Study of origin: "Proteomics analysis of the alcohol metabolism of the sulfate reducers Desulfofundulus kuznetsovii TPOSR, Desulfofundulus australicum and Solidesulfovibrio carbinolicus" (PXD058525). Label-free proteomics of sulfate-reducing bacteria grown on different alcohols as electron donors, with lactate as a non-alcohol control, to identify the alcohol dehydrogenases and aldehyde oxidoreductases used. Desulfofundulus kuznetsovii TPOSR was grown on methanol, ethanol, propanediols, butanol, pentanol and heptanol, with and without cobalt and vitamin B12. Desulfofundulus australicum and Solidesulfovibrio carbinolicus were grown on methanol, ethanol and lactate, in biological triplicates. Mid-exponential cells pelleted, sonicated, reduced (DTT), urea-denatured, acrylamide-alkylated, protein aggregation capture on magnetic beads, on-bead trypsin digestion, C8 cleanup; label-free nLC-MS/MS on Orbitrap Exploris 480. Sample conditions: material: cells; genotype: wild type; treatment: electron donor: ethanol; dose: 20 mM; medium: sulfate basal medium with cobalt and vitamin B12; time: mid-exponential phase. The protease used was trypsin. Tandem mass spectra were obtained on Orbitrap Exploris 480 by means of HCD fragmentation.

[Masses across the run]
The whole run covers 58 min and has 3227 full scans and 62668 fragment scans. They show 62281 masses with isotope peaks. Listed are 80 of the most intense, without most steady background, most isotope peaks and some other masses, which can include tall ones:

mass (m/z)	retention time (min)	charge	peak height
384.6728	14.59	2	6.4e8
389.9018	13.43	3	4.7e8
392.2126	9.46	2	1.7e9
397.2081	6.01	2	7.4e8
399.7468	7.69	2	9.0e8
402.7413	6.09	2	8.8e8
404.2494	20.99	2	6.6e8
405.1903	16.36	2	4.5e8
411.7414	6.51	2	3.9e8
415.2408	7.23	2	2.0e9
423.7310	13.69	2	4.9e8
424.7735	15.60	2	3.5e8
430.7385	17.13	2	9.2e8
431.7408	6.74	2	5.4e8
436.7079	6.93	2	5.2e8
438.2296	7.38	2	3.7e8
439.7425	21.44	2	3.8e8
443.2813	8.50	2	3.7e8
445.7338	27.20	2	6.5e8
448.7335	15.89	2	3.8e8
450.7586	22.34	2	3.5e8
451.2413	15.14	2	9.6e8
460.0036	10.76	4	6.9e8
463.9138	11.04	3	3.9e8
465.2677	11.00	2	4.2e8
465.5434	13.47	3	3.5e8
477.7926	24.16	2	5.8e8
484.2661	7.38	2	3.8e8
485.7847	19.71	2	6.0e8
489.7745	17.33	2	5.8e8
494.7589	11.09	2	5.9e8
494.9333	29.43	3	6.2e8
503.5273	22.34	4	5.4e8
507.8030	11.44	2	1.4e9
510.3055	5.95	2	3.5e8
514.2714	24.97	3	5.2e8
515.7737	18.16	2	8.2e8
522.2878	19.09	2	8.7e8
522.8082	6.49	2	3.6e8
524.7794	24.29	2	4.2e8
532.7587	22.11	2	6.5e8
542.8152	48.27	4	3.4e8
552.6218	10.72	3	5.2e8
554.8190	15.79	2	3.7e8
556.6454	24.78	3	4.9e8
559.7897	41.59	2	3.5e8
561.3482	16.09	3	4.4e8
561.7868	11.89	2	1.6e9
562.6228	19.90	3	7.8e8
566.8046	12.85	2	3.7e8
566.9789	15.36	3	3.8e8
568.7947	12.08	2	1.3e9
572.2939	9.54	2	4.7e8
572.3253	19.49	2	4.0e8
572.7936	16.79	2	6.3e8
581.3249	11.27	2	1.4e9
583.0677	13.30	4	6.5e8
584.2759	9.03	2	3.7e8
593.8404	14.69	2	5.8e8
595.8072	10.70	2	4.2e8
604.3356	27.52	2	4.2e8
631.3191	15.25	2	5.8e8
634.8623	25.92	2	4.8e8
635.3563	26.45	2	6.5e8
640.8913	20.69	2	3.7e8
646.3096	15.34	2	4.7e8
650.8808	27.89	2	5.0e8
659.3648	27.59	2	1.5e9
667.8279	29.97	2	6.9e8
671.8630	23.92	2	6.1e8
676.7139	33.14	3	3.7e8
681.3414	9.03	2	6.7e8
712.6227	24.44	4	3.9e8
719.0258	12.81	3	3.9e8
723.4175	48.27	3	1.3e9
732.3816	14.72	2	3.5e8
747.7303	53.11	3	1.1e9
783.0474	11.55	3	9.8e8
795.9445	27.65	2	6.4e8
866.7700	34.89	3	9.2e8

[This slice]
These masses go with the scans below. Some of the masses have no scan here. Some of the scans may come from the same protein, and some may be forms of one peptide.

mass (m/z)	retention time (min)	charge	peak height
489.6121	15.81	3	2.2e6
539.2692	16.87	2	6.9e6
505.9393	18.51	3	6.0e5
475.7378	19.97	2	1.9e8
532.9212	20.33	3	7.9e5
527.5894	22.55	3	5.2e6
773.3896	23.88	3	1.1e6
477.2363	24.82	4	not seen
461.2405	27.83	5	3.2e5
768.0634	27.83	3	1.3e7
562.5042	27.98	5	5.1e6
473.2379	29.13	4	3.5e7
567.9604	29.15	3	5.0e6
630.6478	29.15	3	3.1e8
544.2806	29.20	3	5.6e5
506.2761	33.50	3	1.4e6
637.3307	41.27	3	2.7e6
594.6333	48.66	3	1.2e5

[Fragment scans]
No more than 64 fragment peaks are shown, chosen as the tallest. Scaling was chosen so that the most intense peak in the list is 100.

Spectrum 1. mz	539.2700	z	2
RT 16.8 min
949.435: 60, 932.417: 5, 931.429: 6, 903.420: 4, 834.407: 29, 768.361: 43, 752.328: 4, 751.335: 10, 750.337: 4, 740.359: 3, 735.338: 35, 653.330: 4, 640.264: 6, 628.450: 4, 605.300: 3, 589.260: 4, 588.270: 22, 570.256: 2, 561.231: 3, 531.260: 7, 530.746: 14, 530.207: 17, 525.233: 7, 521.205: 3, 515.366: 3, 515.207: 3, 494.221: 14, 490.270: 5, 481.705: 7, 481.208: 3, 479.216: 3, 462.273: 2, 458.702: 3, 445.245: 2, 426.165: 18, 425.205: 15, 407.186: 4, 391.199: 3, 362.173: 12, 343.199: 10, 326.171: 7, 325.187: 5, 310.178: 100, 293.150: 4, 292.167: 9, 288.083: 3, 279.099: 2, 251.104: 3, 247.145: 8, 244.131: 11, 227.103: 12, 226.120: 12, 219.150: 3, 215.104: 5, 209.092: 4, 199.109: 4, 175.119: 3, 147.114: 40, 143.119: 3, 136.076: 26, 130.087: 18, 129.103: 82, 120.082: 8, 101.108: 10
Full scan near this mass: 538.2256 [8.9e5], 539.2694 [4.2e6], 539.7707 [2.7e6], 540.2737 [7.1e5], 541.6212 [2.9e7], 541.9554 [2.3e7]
Match: KDVFYDYK
Certainty: firm
Annotation: y2 = 310.178 | y1-H2O = 129.103 | y7 = 949.435 | b6 = 768.361 | y1 = 147.114 | y5 = 735.338 | y6 = 834.407 | Y immonium = 136.076 | y4 = 588.270 | y1-NH3 = 130.087 | internal FYD = 426.165 | y3 = 425.205 | internal DVF = 362.173 | b2-NH3 = 227.103 | b2-H2O = 226.120 | b2 = 244.131 | b3 = 343.199 | b6-NH3 = 751.335 | a1 = 101.108 | y2-H2O = 292.167 | F immonium = 120.082 | internal VF = 247.145 | b3-NH3 = 326.171 | internal DVFY = 525.233 | b7 = 931.429 | b4 = 490.270 | internal DV = 215.104 | b3-H2O = 325.187 | y7-NH3 = 932.417 | b5 = 653.330 | y2-NH3 = 293.150 | internal YD-CO = 251.104 | internal VF-CO = 219.150 | y4-H2O = 570.256 | a4 = 462.273 | internal YD = 279.099

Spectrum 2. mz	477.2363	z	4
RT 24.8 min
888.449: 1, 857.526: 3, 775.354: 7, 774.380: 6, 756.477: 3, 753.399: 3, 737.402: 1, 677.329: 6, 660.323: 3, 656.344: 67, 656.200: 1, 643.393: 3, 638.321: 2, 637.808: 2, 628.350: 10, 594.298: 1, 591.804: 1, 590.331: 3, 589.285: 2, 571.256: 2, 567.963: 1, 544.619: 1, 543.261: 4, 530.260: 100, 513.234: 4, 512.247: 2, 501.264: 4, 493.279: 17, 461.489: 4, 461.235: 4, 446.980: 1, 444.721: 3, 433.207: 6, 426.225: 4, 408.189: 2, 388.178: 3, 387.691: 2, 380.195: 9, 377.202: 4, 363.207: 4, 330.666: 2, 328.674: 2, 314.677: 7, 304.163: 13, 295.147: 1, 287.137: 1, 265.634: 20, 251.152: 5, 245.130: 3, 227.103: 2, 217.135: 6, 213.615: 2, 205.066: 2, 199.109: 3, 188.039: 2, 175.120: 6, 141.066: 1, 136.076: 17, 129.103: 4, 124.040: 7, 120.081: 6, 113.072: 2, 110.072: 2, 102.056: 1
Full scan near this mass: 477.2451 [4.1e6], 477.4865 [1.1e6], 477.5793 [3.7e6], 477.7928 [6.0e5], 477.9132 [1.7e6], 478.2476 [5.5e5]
Match: GM(+15.99)ADKLSGELLDAYHNR
Certainty: firm
Annotation: Y immonium = 136.076 | y6 = 775.354 | y1 = 175.120 | y3 = 426.225 | precursor-CH4SO++++ isotope = 461.489 | y8++ = 501.264 | precursor-CH4SO++++ = 461.235 | y6++ = 388.178 | y7++ = 444.721 | y5 = 660.323 | H immonium = 110.072 | y4 = 589.285 | y3++ = 213.615 | y11++ = 637.808 | b2 = 205.066 | y5++ = 330.666 | y15+++ = 567.963 | y4++ = 295.147 | b2-CH4SO = 141.066 | y10++ = 594.298 | E immonium = 102.056 | y7 = 888.449
Probable co-eluting peptide: LHELYPFPEER (3+, m/z 477.25): b2 = 251.152 | y2 = 304.163 | b3 = 380.195 | y3 = 433.207 | b4 = 493.279 | y4 = 530.260 | b5 = 656.344 | y5 = 677.329 | b6 = 753.399 | y6 = 774.380

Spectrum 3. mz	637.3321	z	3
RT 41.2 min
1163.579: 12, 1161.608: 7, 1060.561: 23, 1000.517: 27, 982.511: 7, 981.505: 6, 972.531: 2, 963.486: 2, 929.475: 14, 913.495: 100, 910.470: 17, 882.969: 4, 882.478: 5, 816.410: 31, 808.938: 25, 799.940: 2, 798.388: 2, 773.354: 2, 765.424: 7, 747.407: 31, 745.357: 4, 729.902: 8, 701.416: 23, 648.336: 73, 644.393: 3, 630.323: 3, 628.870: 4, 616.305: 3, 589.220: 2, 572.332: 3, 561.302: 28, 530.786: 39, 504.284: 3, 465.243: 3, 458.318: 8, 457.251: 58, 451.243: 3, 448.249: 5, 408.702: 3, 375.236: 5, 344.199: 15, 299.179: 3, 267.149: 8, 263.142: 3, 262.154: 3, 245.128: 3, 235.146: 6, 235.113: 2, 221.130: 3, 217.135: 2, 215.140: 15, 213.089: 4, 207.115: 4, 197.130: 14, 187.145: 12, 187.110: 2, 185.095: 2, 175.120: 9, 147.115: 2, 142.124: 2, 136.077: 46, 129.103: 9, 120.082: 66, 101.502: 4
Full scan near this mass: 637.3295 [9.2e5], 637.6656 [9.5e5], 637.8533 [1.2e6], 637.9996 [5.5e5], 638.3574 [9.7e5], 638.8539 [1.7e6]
Match: KVSWDEALAYVSGELSR
Certainty: firm
Annotation: y6 = 648.336 | Y immonium = 136.077 | y7 = 747.407 | b15-NH3++ = 816.410 | y5 = 561.302 | b9 = 1000.517 | y8 = 910.470 | b8 = 929.475 | b10 = 1163.579 | y1 = 175.120 | b9-H2O = 982.511 | y9 = 981.505 | y3 = 375.236 | b6 = 745.357 | y4 = 504.284 | b8++ = 465.243 | b5 = 616.305 | y2-NH3 = 245.128 | y6-H2O = 630.323 | y2 = 262.154 | b7++ = 408.702 | y14++ = 798.388 | y9-H2O = 963.486
Probable co-eluting peptide: LTFPDGWGLLR (2+, m/z 637.86): b2 = 215.140 | y5 = 644.393 | y6 = 701.416 | y8 = 913.495 | y9 = 1060.561 | y10 = 1161.608

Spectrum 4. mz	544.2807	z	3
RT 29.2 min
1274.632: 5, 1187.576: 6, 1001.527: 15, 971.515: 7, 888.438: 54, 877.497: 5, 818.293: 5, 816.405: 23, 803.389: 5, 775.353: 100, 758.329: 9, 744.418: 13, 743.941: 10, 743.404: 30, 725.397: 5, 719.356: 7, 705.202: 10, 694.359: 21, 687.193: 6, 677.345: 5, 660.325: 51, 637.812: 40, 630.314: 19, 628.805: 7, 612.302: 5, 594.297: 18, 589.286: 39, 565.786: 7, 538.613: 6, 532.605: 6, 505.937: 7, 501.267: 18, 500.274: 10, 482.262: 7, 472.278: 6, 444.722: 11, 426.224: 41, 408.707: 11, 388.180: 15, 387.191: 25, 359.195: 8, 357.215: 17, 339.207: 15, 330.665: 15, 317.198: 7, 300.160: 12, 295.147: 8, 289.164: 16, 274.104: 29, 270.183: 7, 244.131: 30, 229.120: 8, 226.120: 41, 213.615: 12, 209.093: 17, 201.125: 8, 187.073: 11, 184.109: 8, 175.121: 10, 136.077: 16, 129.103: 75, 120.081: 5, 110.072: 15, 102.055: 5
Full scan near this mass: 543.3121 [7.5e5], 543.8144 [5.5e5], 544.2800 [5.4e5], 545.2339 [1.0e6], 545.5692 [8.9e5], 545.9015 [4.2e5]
Compared with scan 2, this peptide measures about 275.10 Da lighter. Recurring here: that scan's y5, y5++, y6, y6++, y7, y7++, y10++ and y11++.
Match: DKLSGELLDAYHNR
Certainty: firm
Annotation: y6 = 775.353 | y7 = 888.438 | y5 = 660.325 | y3 = 426.224 | b2-H2O = 226.120 | y11++ = 637.812 | y4 = 589.286 | b7 = 743.404 | b2 = 244.131 | internal SGE = 274.104 | internal LSGE = 387.191 | y12++ = 694.359 | b6 = 630.314 | b5 = 501.267 | y10++ = 594.297 | b3 = 357.215 | y2 = 289.164 | Y immonium = 136.077 | y8 = 1001.527 | y6++ = 388.180 | b3-H2O = 339.207 | H immonium = 110.072 | y5++ = 330.665 | internal GEL = 300.160 | y3++ = 213.615 | y7++ = 444.722 | internal GE = 187.073 | y1 = 175.121 | y6-NH3 = 758.329 | internal LD = 229.120 | y4++ = 295.147 | internal LS = 201.125 | y11-H2O++ = 628.805 | y13+++ = 505.937 | b9 = 971.515 | y9++ = 565.786 | precursor-NH3+++ = 538.613 | y10 = 1187.576 | b6-H2O = 612.302 | y11 = 1274.632 | E immonium = 102.055 | b7-H2O = 725.397

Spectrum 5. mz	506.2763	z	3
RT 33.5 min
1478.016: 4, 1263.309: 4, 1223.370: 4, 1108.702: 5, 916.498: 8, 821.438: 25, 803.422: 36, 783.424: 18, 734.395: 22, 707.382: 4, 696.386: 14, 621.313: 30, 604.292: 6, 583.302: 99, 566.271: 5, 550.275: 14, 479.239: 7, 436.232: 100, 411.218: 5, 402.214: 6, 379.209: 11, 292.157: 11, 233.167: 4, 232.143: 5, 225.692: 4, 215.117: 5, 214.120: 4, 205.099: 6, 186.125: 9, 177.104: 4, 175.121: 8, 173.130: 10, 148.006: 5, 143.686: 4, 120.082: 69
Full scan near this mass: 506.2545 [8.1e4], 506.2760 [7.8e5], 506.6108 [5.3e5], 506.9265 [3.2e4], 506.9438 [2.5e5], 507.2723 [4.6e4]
Match: NVQHAALSLFGFGR
Certainty: firm
Annotation: y4 = 436.232 | y5 = 583.302 | F immonium = 120.082 | b8-H2O = 803.422 | b6 = 621.313 | b8 = 821.438 | b7 = 734.395 | y7 = 783.424 | y6 = 696.386 | b5 = 550.275 | y3 = 379.209 | y5++ = 292.157 | a2 = 186.125 | b9-H2O = 916.498 | y1 = 175.121 | b4 = 479.239 | b8-H2O++ = 402.214 | b6-NH3 = 604.292 | internal FG = 205.099 | y2 = 232.143 | y5-NH3 = 566.271 | y2-NH3 = 215.117 | b8++ = 411.218 | internal FG-CO = 177.104 | b2 = 214.120

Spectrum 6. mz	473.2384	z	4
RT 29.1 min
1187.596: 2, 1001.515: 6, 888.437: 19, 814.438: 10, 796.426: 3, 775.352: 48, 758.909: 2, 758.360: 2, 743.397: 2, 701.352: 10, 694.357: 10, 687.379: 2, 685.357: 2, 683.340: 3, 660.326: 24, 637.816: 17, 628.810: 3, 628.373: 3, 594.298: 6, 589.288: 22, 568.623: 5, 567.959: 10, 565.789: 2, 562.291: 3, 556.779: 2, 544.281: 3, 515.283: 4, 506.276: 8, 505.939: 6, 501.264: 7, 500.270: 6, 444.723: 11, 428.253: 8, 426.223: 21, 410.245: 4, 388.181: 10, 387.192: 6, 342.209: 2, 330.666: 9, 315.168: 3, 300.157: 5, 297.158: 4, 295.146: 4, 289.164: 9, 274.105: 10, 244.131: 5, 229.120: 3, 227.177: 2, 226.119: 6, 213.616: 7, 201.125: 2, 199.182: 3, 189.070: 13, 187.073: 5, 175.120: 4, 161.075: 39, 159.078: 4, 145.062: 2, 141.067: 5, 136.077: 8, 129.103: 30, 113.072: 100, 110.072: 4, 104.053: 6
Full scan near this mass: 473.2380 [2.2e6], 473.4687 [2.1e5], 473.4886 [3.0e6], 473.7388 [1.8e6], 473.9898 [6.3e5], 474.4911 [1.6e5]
Relative to scan 2, the neutral mass is about 15.99 Da lighter. Shared peaks include that scan's y6, y6++, y7, y7++, y8++, y10++, y11++ and y15+++. Shifted by that mass: that scan's b2 to 189.070.
Match: GMADKLSGELLDAYHNR
Certainty: firm
Annotation: y6 = 775.352 | a2 = 161.075 | y5 = 660.326 | y4 = 589.288 | y3 = 426.223 | y7 = 888.437 | y11++ = 637.816 | b2 = 189.070 | y7++ = 444.723 | y6++ = 388.181 | y12++ = 694.357 | y15+++ = 567.959 | internal SGE = 274.105 | y2 = 289.164 | y5++ = 330.666 | Y immonium = 136.077 | internal ADKL = 428.253 | y13+++ isotope = 506.276 | y8++ = 501.264 | y3++ = 213.616 | y13+++ = 505.939 | internal LSGE = 387.192 | y8 = 1001.515 | M immonium = 104.053 | y10++ = 594.298 | internal AD = 187.073 | internal DK = 244.131 | internal GEL = 300.157 | y4++ = 295.146 | H immonium = 110.072 | internal AD-CO = 159.078 | y1 = 175.120 | y14+++ = 544.281 | internal LD = 229.120 | internal LL-CO = 199.182 | y11-H2O++ = 628.810 | internal ADK = 315.168 | y12-H2O++ = 685.357 | y9-H2O++ = 556.779 | internal SG = 145.062 | internal LS = 201.125 | y9++ = 565.789 | internal LL = 227.177 | y10 = 1187.596

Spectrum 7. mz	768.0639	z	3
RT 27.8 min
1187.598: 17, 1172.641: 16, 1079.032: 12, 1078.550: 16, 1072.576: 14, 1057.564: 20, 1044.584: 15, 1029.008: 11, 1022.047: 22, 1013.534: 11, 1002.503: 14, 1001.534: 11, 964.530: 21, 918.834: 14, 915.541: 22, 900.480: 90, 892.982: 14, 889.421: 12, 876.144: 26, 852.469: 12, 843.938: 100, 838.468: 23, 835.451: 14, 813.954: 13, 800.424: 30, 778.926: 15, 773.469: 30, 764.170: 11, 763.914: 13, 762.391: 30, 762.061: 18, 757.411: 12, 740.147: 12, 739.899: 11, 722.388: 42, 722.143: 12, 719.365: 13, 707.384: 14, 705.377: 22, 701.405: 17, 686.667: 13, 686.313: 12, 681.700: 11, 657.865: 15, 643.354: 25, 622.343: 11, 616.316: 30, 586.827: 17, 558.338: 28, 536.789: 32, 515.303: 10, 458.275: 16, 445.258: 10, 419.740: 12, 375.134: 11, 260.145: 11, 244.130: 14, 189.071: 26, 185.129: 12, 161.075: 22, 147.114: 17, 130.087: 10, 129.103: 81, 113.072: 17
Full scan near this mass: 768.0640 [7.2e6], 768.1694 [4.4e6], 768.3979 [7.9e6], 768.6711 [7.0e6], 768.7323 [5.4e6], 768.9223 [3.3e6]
Relative to scan 6, the neutral mass is about 412.25 Da heavier. Recurring here: scan 6's b2. Shifted by that mass, divided by the ion's charge: that scan's y2 to 701.405 (y7 here), y3 to 838.468 (y8 here), y3++ to 419.740 (y8++ here), y4 to 1001.534 (y9 here), y5 to 1072.576 (y10 here).
Match: GMADKLSGELLDAYHNRGGAVK
Certainty: firm
Annotation: y16++ = 843.938 | y17++ = 900.480 | y1-H2O = 129.103 | y10++ = 536.789 | precursor-NH3+++ = 762.391 | y15++ = 800.424 | b6 = 616.316 | b2 = 189.071 | y8 = 838.468 | y20+++ = 705.377 | y19++ = 1022.047 | a2 = 161.075 | y18++ = 964.530 | y20++ = 1057.564 | precursor-H2O+++ = 762.061 | y11 = 1187.598 | y1 = 147.114 | y7 = 701.405 | b21++ = 1078.550 | y13++ = 707.384 | internal DK = 244.130 | b10 = 1002.503 | y10 = 1072.576 | y8++ = 419.740 | b9 = 889.421 | b7-NH3 = 686.313 | y19-NH3++ = 1013.534 | b20++ = 1029.008 | b4 = 375.134 | y19+++ = 681.700 | y9 = 1001.534 | y1-NH3 = 130.087

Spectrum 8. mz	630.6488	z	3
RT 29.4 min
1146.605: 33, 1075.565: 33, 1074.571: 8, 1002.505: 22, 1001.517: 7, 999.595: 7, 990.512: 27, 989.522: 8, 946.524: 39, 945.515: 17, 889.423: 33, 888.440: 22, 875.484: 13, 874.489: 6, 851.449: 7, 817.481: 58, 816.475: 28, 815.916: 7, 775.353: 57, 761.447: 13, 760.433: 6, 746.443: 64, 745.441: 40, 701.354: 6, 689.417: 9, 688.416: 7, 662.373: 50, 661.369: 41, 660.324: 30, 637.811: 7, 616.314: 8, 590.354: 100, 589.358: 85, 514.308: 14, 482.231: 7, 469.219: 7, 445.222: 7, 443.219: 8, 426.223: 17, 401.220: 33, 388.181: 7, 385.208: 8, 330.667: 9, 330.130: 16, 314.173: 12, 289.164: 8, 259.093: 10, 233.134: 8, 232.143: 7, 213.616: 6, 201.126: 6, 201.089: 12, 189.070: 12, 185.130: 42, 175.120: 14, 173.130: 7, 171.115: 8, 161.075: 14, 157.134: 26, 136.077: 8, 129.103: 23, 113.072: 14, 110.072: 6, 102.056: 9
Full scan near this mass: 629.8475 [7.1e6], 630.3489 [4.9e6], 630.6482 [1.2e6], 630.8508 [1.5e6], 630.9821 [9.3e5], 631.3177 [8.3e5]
Same neutral mass as scan 6, in a different charge state and at about the same time. Recurring here: that scan's y3++, y5, y5++, y6, y6++, y7, y8 and y11++.
Match: GMADKLSGELLDAYHNR
Certainty: firm
Annotation: y6 = 775.353 | b9 = 889.423 | y5 = 660.324 | y7 = 888.440 | b10 = 1002.505 | y3 = 426.223 | y1 = 175.120 | a2 = 161.075 | b2 = 189.070 | y5++ = 330.667 | E immonium = 102.056 | b6 = 616.314 | Y immonium = 136.077 | y2 = 289.164 | y8 = 1001.517 | y14++ = 815.916 | y15++ = 851.449 | y6++ = 388.181 | y11++ = 637.811 | H immonium = 110.072 | y3++ = 213.616
Probable co-eluting peptide: LAEEAGVPFLGR (2+, m/z 629.85): b2 = 185.130 | y2 = 232.143 | b3 = 314.173 | b4 = 443.219 | y6 = 688.416 | y7 = 745.441 | y8 = 816.475 | y9 = 945.515 | y10 = 1074.571

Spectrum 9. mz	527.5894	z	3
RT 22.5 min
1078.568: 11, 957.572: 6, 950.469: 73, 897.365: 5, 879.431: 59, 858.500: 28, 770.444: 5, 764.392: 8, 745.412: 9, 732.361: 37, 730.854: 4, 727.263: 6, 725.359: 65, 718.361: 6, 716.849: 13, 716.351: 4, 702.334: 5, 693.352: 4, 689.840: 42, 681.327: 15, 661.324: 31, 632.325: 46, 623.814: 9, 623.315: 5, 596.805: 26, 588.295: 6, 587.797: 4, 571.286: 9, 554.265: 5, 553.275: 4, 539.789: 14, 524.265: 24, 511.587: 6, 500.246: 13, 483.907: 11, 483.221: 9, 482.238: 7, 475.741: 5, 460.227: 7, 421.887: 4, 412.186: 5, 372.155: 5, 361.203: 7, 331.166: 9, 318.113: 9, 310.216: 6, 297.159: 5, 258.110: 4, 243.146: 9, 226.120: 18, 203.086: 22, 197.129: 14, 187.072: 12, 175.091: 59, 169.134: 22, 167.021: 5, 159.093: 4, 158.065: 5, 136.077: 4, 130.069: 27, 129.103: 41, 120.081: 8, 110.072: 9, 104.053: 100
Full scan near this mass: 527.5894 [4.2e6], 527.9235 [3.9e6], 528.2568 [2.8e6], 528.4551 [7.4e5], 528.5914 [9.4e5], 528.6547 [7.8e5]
Match: MADANKAFAHYRW
Certainty: firm
Annotation: M immonium = 104.053 | y7 = 950.469 | y12++ = 725.359 | a2 = 175.091 | y6 = 879.431 | y10++ = 632.325 | y11++ = 689.840 | y5 = 732.361 | y4 = 661.324 | y9++ = 596.805 | y3 = 524.265 | b2 = 203.086 | y11-NH3++ = 681.327 | y8++ = 539.789 | y12-NH3++ = 716.849 | internal AD = 187.072 | y12+++ = 483.907 | y8 = 1078.568 | y10-NH3++ = 623.814 | H immonium = 110.072 | y4++ = 331.166 | internal NK = 243.146 | b3 = 318.113 | F immonium = 120.081 | y11+++ = 460.227 | y2 = 361.203 | y9-NH3++ = 588.295 | b7 = 702.334 | internal ADAN = 372.155 | y7++ = 475.741 | Y immonium = 136.077 | y10+++ = 421.887 | internal ADA = 258.110 | y12-H2O++ = 716.351 | W immonium = 159.093

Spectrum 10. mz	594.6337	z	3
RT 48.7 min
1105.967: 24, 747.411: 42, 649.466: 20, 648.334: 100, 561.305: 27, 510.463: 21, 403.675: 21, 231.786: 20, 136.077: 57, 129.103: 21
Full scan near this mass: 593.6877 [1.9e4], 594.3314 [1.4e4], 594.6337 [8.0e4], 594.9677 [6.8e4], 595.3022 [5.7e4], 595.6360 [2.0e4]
Against scan 3, this peptide measures about 128.10 Da lighter. The peaks in common include that scan's y5, y6 and y7.
Match: VSWDEALAYVSGELSR
Certainty: tentative
Annotation: y6 = 648.334 | Y immonium = 136.077 | y7 = 747.411 | y5 = 561.305

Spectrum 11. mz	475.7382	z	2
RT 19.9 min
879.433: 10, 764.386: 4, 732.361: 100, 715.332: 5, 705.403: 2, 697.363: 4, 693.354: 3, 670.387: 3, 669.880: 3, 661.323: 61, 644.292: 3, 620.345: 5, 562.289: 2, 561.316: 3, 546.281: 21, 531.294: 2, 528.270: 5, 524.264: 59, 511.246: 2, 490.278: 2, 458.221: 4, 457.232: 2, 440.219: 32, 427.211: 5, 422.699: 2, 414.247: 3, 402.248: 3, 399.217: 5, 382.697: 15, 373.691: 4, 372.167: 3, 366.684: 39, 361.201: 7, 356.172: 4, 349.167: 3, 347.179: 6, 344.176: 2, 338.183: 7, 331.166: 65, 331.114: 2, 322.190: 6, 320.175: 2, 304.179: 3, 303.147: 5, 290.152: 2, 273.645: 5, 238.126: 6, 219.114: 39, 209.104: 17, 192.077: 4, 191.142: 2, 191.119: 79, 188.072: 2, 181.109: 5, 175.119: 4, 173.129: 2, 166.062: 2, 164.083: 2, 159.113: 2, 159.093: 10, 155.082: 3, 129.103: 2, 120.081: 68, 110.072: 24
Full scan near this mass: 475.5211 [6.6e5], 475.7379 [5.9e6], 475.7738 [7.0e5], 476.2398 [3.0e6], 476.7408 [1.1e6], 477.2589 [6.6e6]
Compared with scan 9, the neutral mass is about 630.28 Da lighter. Shared peaks include scan 9's y2, y3, y4, y4++, y5 and y6.
Match: AFAHYRW
Certainty: firm
Annotation: y5 = 732.361 | a2 = 191.119 | F immonium = 120.081 | y4++ = 331.166 | y4 = 661.323 | y3 = 524.264 | b2 = 219.114 | y5++ = 366.684 | y6++ = 440.219 | H immonium = 110.072 | y6 = 879.433 | W immonium = 159.093 | y2 = 361.201 | a4 = 399.217 | y5-NH3 = 715.332 | internal AHYR = 528.270 | b4 = 427.211 | b6++ = 373.691 | internal FAH = 356.172 | y4-NH3 = 644.292 | internal AHY = 372.167 | internal HYR = 457.232 | b3 = 290.152 | y2-NH3 = 344.176 | internal YR = 320.175
Probable co-eluting peptide: HALPAAVVRPENLEQVR (4+, m/z 475.52): y1 = 175.119 | b2 = 209.104 | b3 = 322.190 | y3 = 402.248 | b5 = 490.278 | y4 = 531.294 | b6 = 561.316

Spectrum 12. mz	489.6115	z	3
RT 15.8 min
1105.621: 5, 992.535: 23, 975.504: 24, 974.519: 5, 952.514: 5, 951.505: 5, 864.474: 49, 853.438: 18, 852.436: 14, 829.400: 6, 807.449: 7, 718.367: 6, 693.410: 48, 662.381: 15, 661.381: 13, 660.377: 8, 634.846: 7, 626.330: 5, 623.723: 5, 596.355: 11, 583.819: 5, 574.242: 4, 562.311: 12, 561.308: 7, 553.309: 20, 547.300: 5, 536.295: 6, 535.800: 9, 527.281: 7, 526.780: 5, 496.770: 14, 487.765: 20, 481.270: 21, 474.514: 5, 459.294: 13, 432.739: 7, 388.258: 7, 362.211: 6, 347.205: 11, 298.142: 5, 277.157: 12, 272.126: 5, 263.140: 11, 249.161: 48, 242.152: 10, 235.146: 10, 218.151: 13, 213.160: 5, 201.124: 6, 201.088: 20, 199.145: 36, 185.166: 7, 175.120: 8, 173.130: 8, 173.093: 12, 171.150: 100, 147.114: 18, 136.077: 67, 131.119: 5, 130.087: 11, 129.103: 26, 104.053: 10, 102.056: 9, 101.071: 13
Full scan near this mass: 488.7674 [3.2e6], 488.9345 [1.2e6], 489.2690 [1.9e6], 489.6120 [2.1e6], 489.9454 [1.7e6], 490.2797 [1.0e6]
Match: VVYLQGNPHAAGIK
Certainty: firm
Annotation: a2 = 171.150 | Y immonium = 136.077 | y9 = 864.474 | internal YL-CO = 249.161 | y7 = 693.410 | b2 = 199.145 | y1-H2O = 129.103 | y10-NH3 = 975.504 | y10 = 992.535 | y11++ = 553.309 | y1 = 147.114 | y10++ = 496.770 | Q immonium = 101.071 | y5 = 459.294 | internal YL = 277.157 | y7++ = 347.205 | internal VY = 263.140 | y1-NH3 = 130.087 | y6 = 596.355 | internal VY-CO = 235.146 | internal LQ = 242.152 | b6 = 660.377 | y4 = 388.258 | y12++ = 634.846 | y8 = 807.449 | y9++ = 432.739 | b3 = 362.211 | internal PHAAGI = 547.300 | y11 = 1105.621 | y12-NH3++ = 626.330

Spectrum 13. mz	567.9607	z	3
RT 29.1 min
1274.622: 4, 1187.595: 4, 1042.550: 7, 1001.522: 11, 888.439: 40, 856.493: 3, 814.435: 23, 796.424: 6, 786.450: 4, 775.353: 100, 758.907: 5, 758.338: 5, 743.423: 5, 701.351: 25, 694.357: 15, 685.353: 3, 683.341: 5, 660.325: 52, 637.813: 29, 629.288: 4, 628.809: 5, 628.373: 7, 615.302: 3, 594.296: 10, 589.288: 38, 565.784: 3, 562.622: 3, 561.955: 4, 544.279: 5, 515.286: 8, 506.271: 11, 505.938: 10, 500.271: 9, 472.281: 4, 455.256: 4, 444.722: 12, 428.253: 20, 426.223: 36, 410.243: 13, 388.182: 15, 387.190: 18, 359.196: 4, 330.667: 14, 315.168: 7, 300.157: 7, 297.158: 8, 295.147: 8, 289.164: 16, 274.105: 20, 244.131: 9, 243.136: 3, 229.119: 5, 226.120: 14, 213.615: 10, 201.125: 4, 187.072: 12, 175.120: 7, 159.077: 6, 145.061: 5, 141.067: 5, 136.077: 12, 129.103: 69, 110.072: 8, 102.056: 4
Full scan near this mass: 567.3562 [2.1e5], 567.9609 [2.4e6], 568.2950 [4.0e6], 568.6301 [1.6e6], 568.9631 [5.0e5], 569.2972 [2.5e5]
Relative to scan 4, this peptide measures about 71.04 Da heavier. Recurring here: scan 4's y8, y9++, y10, y10++, y11, y11++, y12++ and y13+++. Shifted by that mass: scan 4's b2 to 315.168 (b3 here), b3 to 428.253 (b4 here), b6 to 701.351 (b7 here), b7 to 814.435 (b8 here), b9 to 1042.550 (b10 here).
Match: ADKLSGELLDAYHNR
Certainty: firm
Annotation: y6 = 775.353 | y5 = 660.325 | y7 = 888.439 | y4 = 589.288 | y3 = 426.223 | y11++ = 637.813 | b7 = 701.351 | b8 = 814.435 | internal SGE = 274.105 | b4 = 428.253 | internal LSGE = 387.190 | y2 = 289.164 | y6++ = 388.182 | y12++ = 694.357 | y5++ = 330.667 | b4-H2O = 410.243 | y7++ = 444.722 | b2 = 187.072 | Y immonium = 136.077 | y8 = 1001.522 | y13+++ isotope = 506.271 | y3++ = 213.615 | y13+++ = 505.938 | y10++ = 594.296 | internal DK = 244.131 | b5 = 515.286 | H immonium = 110.072 | y4++ = 295.147 | b3-H2O = 297.158 | y1 = 175.120 | internal GEL = 300.157 | b3 = 315.168 | b10 = 1042.550 | a2 = 159.077 | b8-H2O = 796.424 | y11-H2O++ = 628.809 | b7-H2O = 683.341 | y14+++ = 544.279 | internal SG = 145.061 | internal LD = 229.119 | internal LS = 201.125 | precursor-H2O+++ = 561.955 | E immonium = 102.056 | b9-H2O++ = 455.256 | y10 = 1187.595 | y11 = 1274.622 | internal EL = 243.136 | y12-H2O++ = 685.353 | y9++ = 565.784

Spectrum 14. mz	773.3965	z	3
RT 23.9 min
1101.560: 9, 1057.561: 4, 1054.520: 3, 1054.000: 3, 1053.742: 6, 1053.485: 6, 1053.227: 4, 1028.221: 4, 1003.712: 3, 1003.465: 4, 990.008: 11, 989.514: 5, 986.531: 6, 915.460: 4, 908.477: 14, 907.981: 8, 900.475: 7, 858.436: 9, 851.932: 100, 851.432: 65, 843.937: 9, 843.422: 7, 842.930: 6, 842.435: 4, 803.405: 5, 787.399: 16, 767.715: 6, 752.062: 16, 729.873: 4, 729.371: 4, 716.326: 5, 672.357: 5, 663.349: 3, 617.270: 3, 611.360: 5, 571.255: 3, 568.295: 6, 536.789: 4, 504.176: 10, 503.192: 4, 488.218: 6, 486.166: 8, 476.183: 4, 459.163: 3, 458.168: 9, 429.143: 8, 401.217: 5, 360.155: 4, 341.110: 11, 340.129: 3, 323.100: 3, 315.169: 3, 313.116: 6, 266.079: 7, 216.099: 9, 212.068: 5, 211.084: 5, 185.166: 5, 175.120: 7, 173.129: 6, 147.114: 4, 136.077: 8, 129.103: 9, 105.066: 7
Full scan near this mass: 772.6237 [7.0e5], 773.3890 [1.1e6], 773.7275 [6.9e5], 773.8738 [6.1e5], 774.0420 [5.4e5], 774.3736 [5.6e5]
Compared with scan 7, the neutral mass is about 16.00 Da heavier. The peaks in common include that scan's y1, y10++, y16++, y17++ and y20++.
Match: GM(+15.99)ADKLSGELLDAYHNRGGAVK
Certainty: tentative
Annotation: precursor-CH4SO+++ = 752.062 | y16++ = 843.937 | y1-H2O = 129.103 | Y immonium = 136.077 | y17++ = 900.475 | precursor-NH3+++ = 767.715 | y20++ = 1057.561 | y10++ = 536.789 | y1 = 147.114

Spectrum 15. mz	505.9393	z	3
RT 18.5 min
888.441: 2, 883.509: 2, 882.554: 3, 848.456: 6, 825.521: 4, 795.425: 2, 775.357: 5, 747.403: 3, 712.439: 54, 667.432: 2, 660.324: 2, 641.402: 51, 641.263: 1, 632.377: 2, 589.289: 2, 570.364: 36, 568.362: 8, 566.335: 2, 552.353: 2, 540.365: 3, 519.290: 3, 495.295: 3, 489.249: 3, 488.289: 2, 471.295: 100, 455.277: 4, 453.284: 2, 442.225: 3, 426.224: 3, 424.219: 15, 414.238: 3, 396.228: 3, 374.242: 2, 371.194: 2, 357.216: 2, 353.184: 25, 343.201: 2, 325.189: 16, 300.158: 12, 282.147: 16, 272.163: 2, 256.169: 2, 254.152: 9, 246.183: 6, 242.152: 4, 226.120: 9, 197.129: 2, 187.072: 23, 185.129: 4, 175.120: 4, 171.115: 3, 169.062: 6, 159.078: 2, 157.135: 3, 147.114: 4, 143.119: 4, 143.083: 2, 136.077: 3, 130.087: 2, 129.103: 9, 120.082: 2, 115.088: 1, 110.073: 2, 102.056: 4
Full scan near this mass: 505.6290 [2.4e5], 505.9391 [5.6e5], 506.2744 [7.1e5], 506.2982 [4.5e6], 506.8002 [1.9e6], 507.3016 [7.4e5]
Compared with scan 4, the neutral mass is about 115.02 Da lighter. Recurring here: that scan's y1, y3, y4, y5, y6 and y7.
Match: KLSGELLDAYHNR
Certainty: fair
Annotation: y6 = 775.357 | y1 = 175.120 | E immonium = 102.056 | Y immonium = 136.077 | y3 = 426.224 | y7 = 888.441 | H immonium = 110.073 | y5 = 660.324 | y4 = 589.289

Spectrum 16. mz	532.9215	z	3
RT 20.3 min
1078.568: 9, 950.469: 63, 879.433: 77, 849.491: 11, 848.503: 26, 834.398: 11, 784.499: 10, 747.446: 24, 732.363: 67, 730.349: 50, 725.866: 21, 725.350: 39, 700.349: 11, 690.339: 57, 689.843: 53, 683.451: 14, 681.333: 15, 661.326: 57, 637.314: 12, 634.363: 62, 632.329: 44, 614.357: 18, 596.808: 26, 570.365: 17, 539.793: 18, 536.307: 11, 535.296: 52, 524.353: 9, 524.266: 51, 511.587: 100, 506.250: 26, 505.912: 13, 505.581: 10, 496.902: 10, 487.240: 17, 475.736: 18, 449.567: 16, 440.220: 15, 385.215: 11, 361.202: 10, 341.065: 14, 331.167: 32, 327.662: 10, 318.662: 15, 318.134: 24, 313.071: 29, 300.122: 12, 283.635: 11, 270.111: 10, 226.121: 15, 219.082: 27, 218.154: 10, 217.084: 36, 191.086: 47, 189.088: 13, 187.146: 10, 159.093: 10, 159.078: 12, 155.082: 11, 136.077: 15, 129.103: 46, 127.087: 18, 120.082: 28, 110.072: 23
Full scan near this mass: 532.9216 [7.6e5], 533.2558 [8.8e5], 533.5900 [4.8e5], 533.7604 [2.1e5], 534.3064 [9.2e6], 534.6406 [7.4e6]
Compared with scan 9, the neutral mass is about 16.00 Da heavier. Recurring here: that scan's y7, y7++, y8, y8++, y9++, y10++, y11++ and y12++. Shifted by that mass: scan 9's b2 to 219.082.
Match: M(+15.99)ADANKAFAHYRW
Certainty: firm
Annotation: precursor-CH4SO+++ = 511.587 | y6 = 879.433 | y5 = 732.363 | y7 = 950.469 | y4 = 661.326 | y11++ isotope = 690.339 | y11++ = 689.843 | y3 = 524.266 | a2 = 191.086 | y10++ = 632.329 | y12++ = 725.350 | y4++ = 331.167 | F immonium = 120.082 | b2 = 219.082 | y9++ = 596.808 | H immonium = 110.072 | y8++ = 539.793 | y7++ = 475.736 | Y immonium = 136.077 | y11-NH3++ = 681.333 | y6++ = 440.220 | b2-CH4SO = 155.082 | y2 = 361.202 | W immonium = 159.093 | b3-CH4SO = 270.111 | y8 = 1078.568

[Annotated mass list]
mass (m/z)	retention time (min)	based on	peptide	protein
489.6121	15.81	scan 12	VVYLQGNPHAAGIK	Thiosulfate reductase (A0A4P6HN92)
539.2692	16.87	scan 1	KDVFYDYK	Thiosulfate reductase (A0A4P6HN92)
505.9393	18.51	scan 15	KLSGELLDAYHNR (uncertain)	rpsG, if the peptide is right
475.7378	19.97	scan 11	AFAHYRW	rpsG
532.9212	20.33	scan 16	M(+15.99)ADANKAFAHYRW	rpsG
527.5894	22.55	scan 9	MADANKAFAHYRW	rpsG
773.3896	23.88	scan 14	GM(+15.99)ADKLSGELLDAYHNRGGAVK (uncertain)	rpsG, if the peptide is right
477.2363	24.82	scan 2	GM(+15.99)ADKLSGELLDAYHNR	rpsG
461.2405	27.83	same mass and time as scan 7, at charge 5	GMADKLSGELLDAYHNRGGAVK	rpsG
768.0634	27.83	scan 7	GMADKLSGELLDAYHNRGGAVK	rpsG
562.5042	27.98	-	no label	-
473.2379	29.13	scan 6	GMADKLSGELLDAYHNR	rpsG
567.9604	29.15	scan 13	ADKLSGELLDAYHNR	rpsG
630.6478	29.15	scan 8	GMADKLSGELLDAYHNR	rpsG
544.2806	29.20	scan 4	DKLSGELLDAYHNR	rpsG
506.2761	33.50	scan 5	NVQHAALSLFGFGR	Thiosulfate reductase (A0A4P6HN92)
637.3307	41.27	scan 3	KVSWDEALAYVSGELSR	Thiosulfate reductase (A0A4P6HN92)
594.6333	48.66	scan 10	VSWDEALAYVSGELSR (uncertain)	Thiosulfate reductase (A0A4P6HN92), if the peptide is right

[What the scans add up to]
- Scans 1, 3, 5 and 12: 4 peptides of Thiosulfate reductase (C3Y92_16355, A0A4P6HN92, Solidesulfovibrio carbinolicus). These scans cover residues 28-41, 78-94 and 139-160 of its 695 residues. Scan 10 may belong here too.
- Scans 2, 4, 6, 7, 8, 9, 11, 13 and 16: 6 peptides of Small ribosomal subunit protein uS7 (rpsG, A0A4P6HMJ3, Solidesulfovibrio carbinolicus). These scans cover residues 115-136 and 144-156 of its 156 residues. Scans 14 and 15 may belong here too.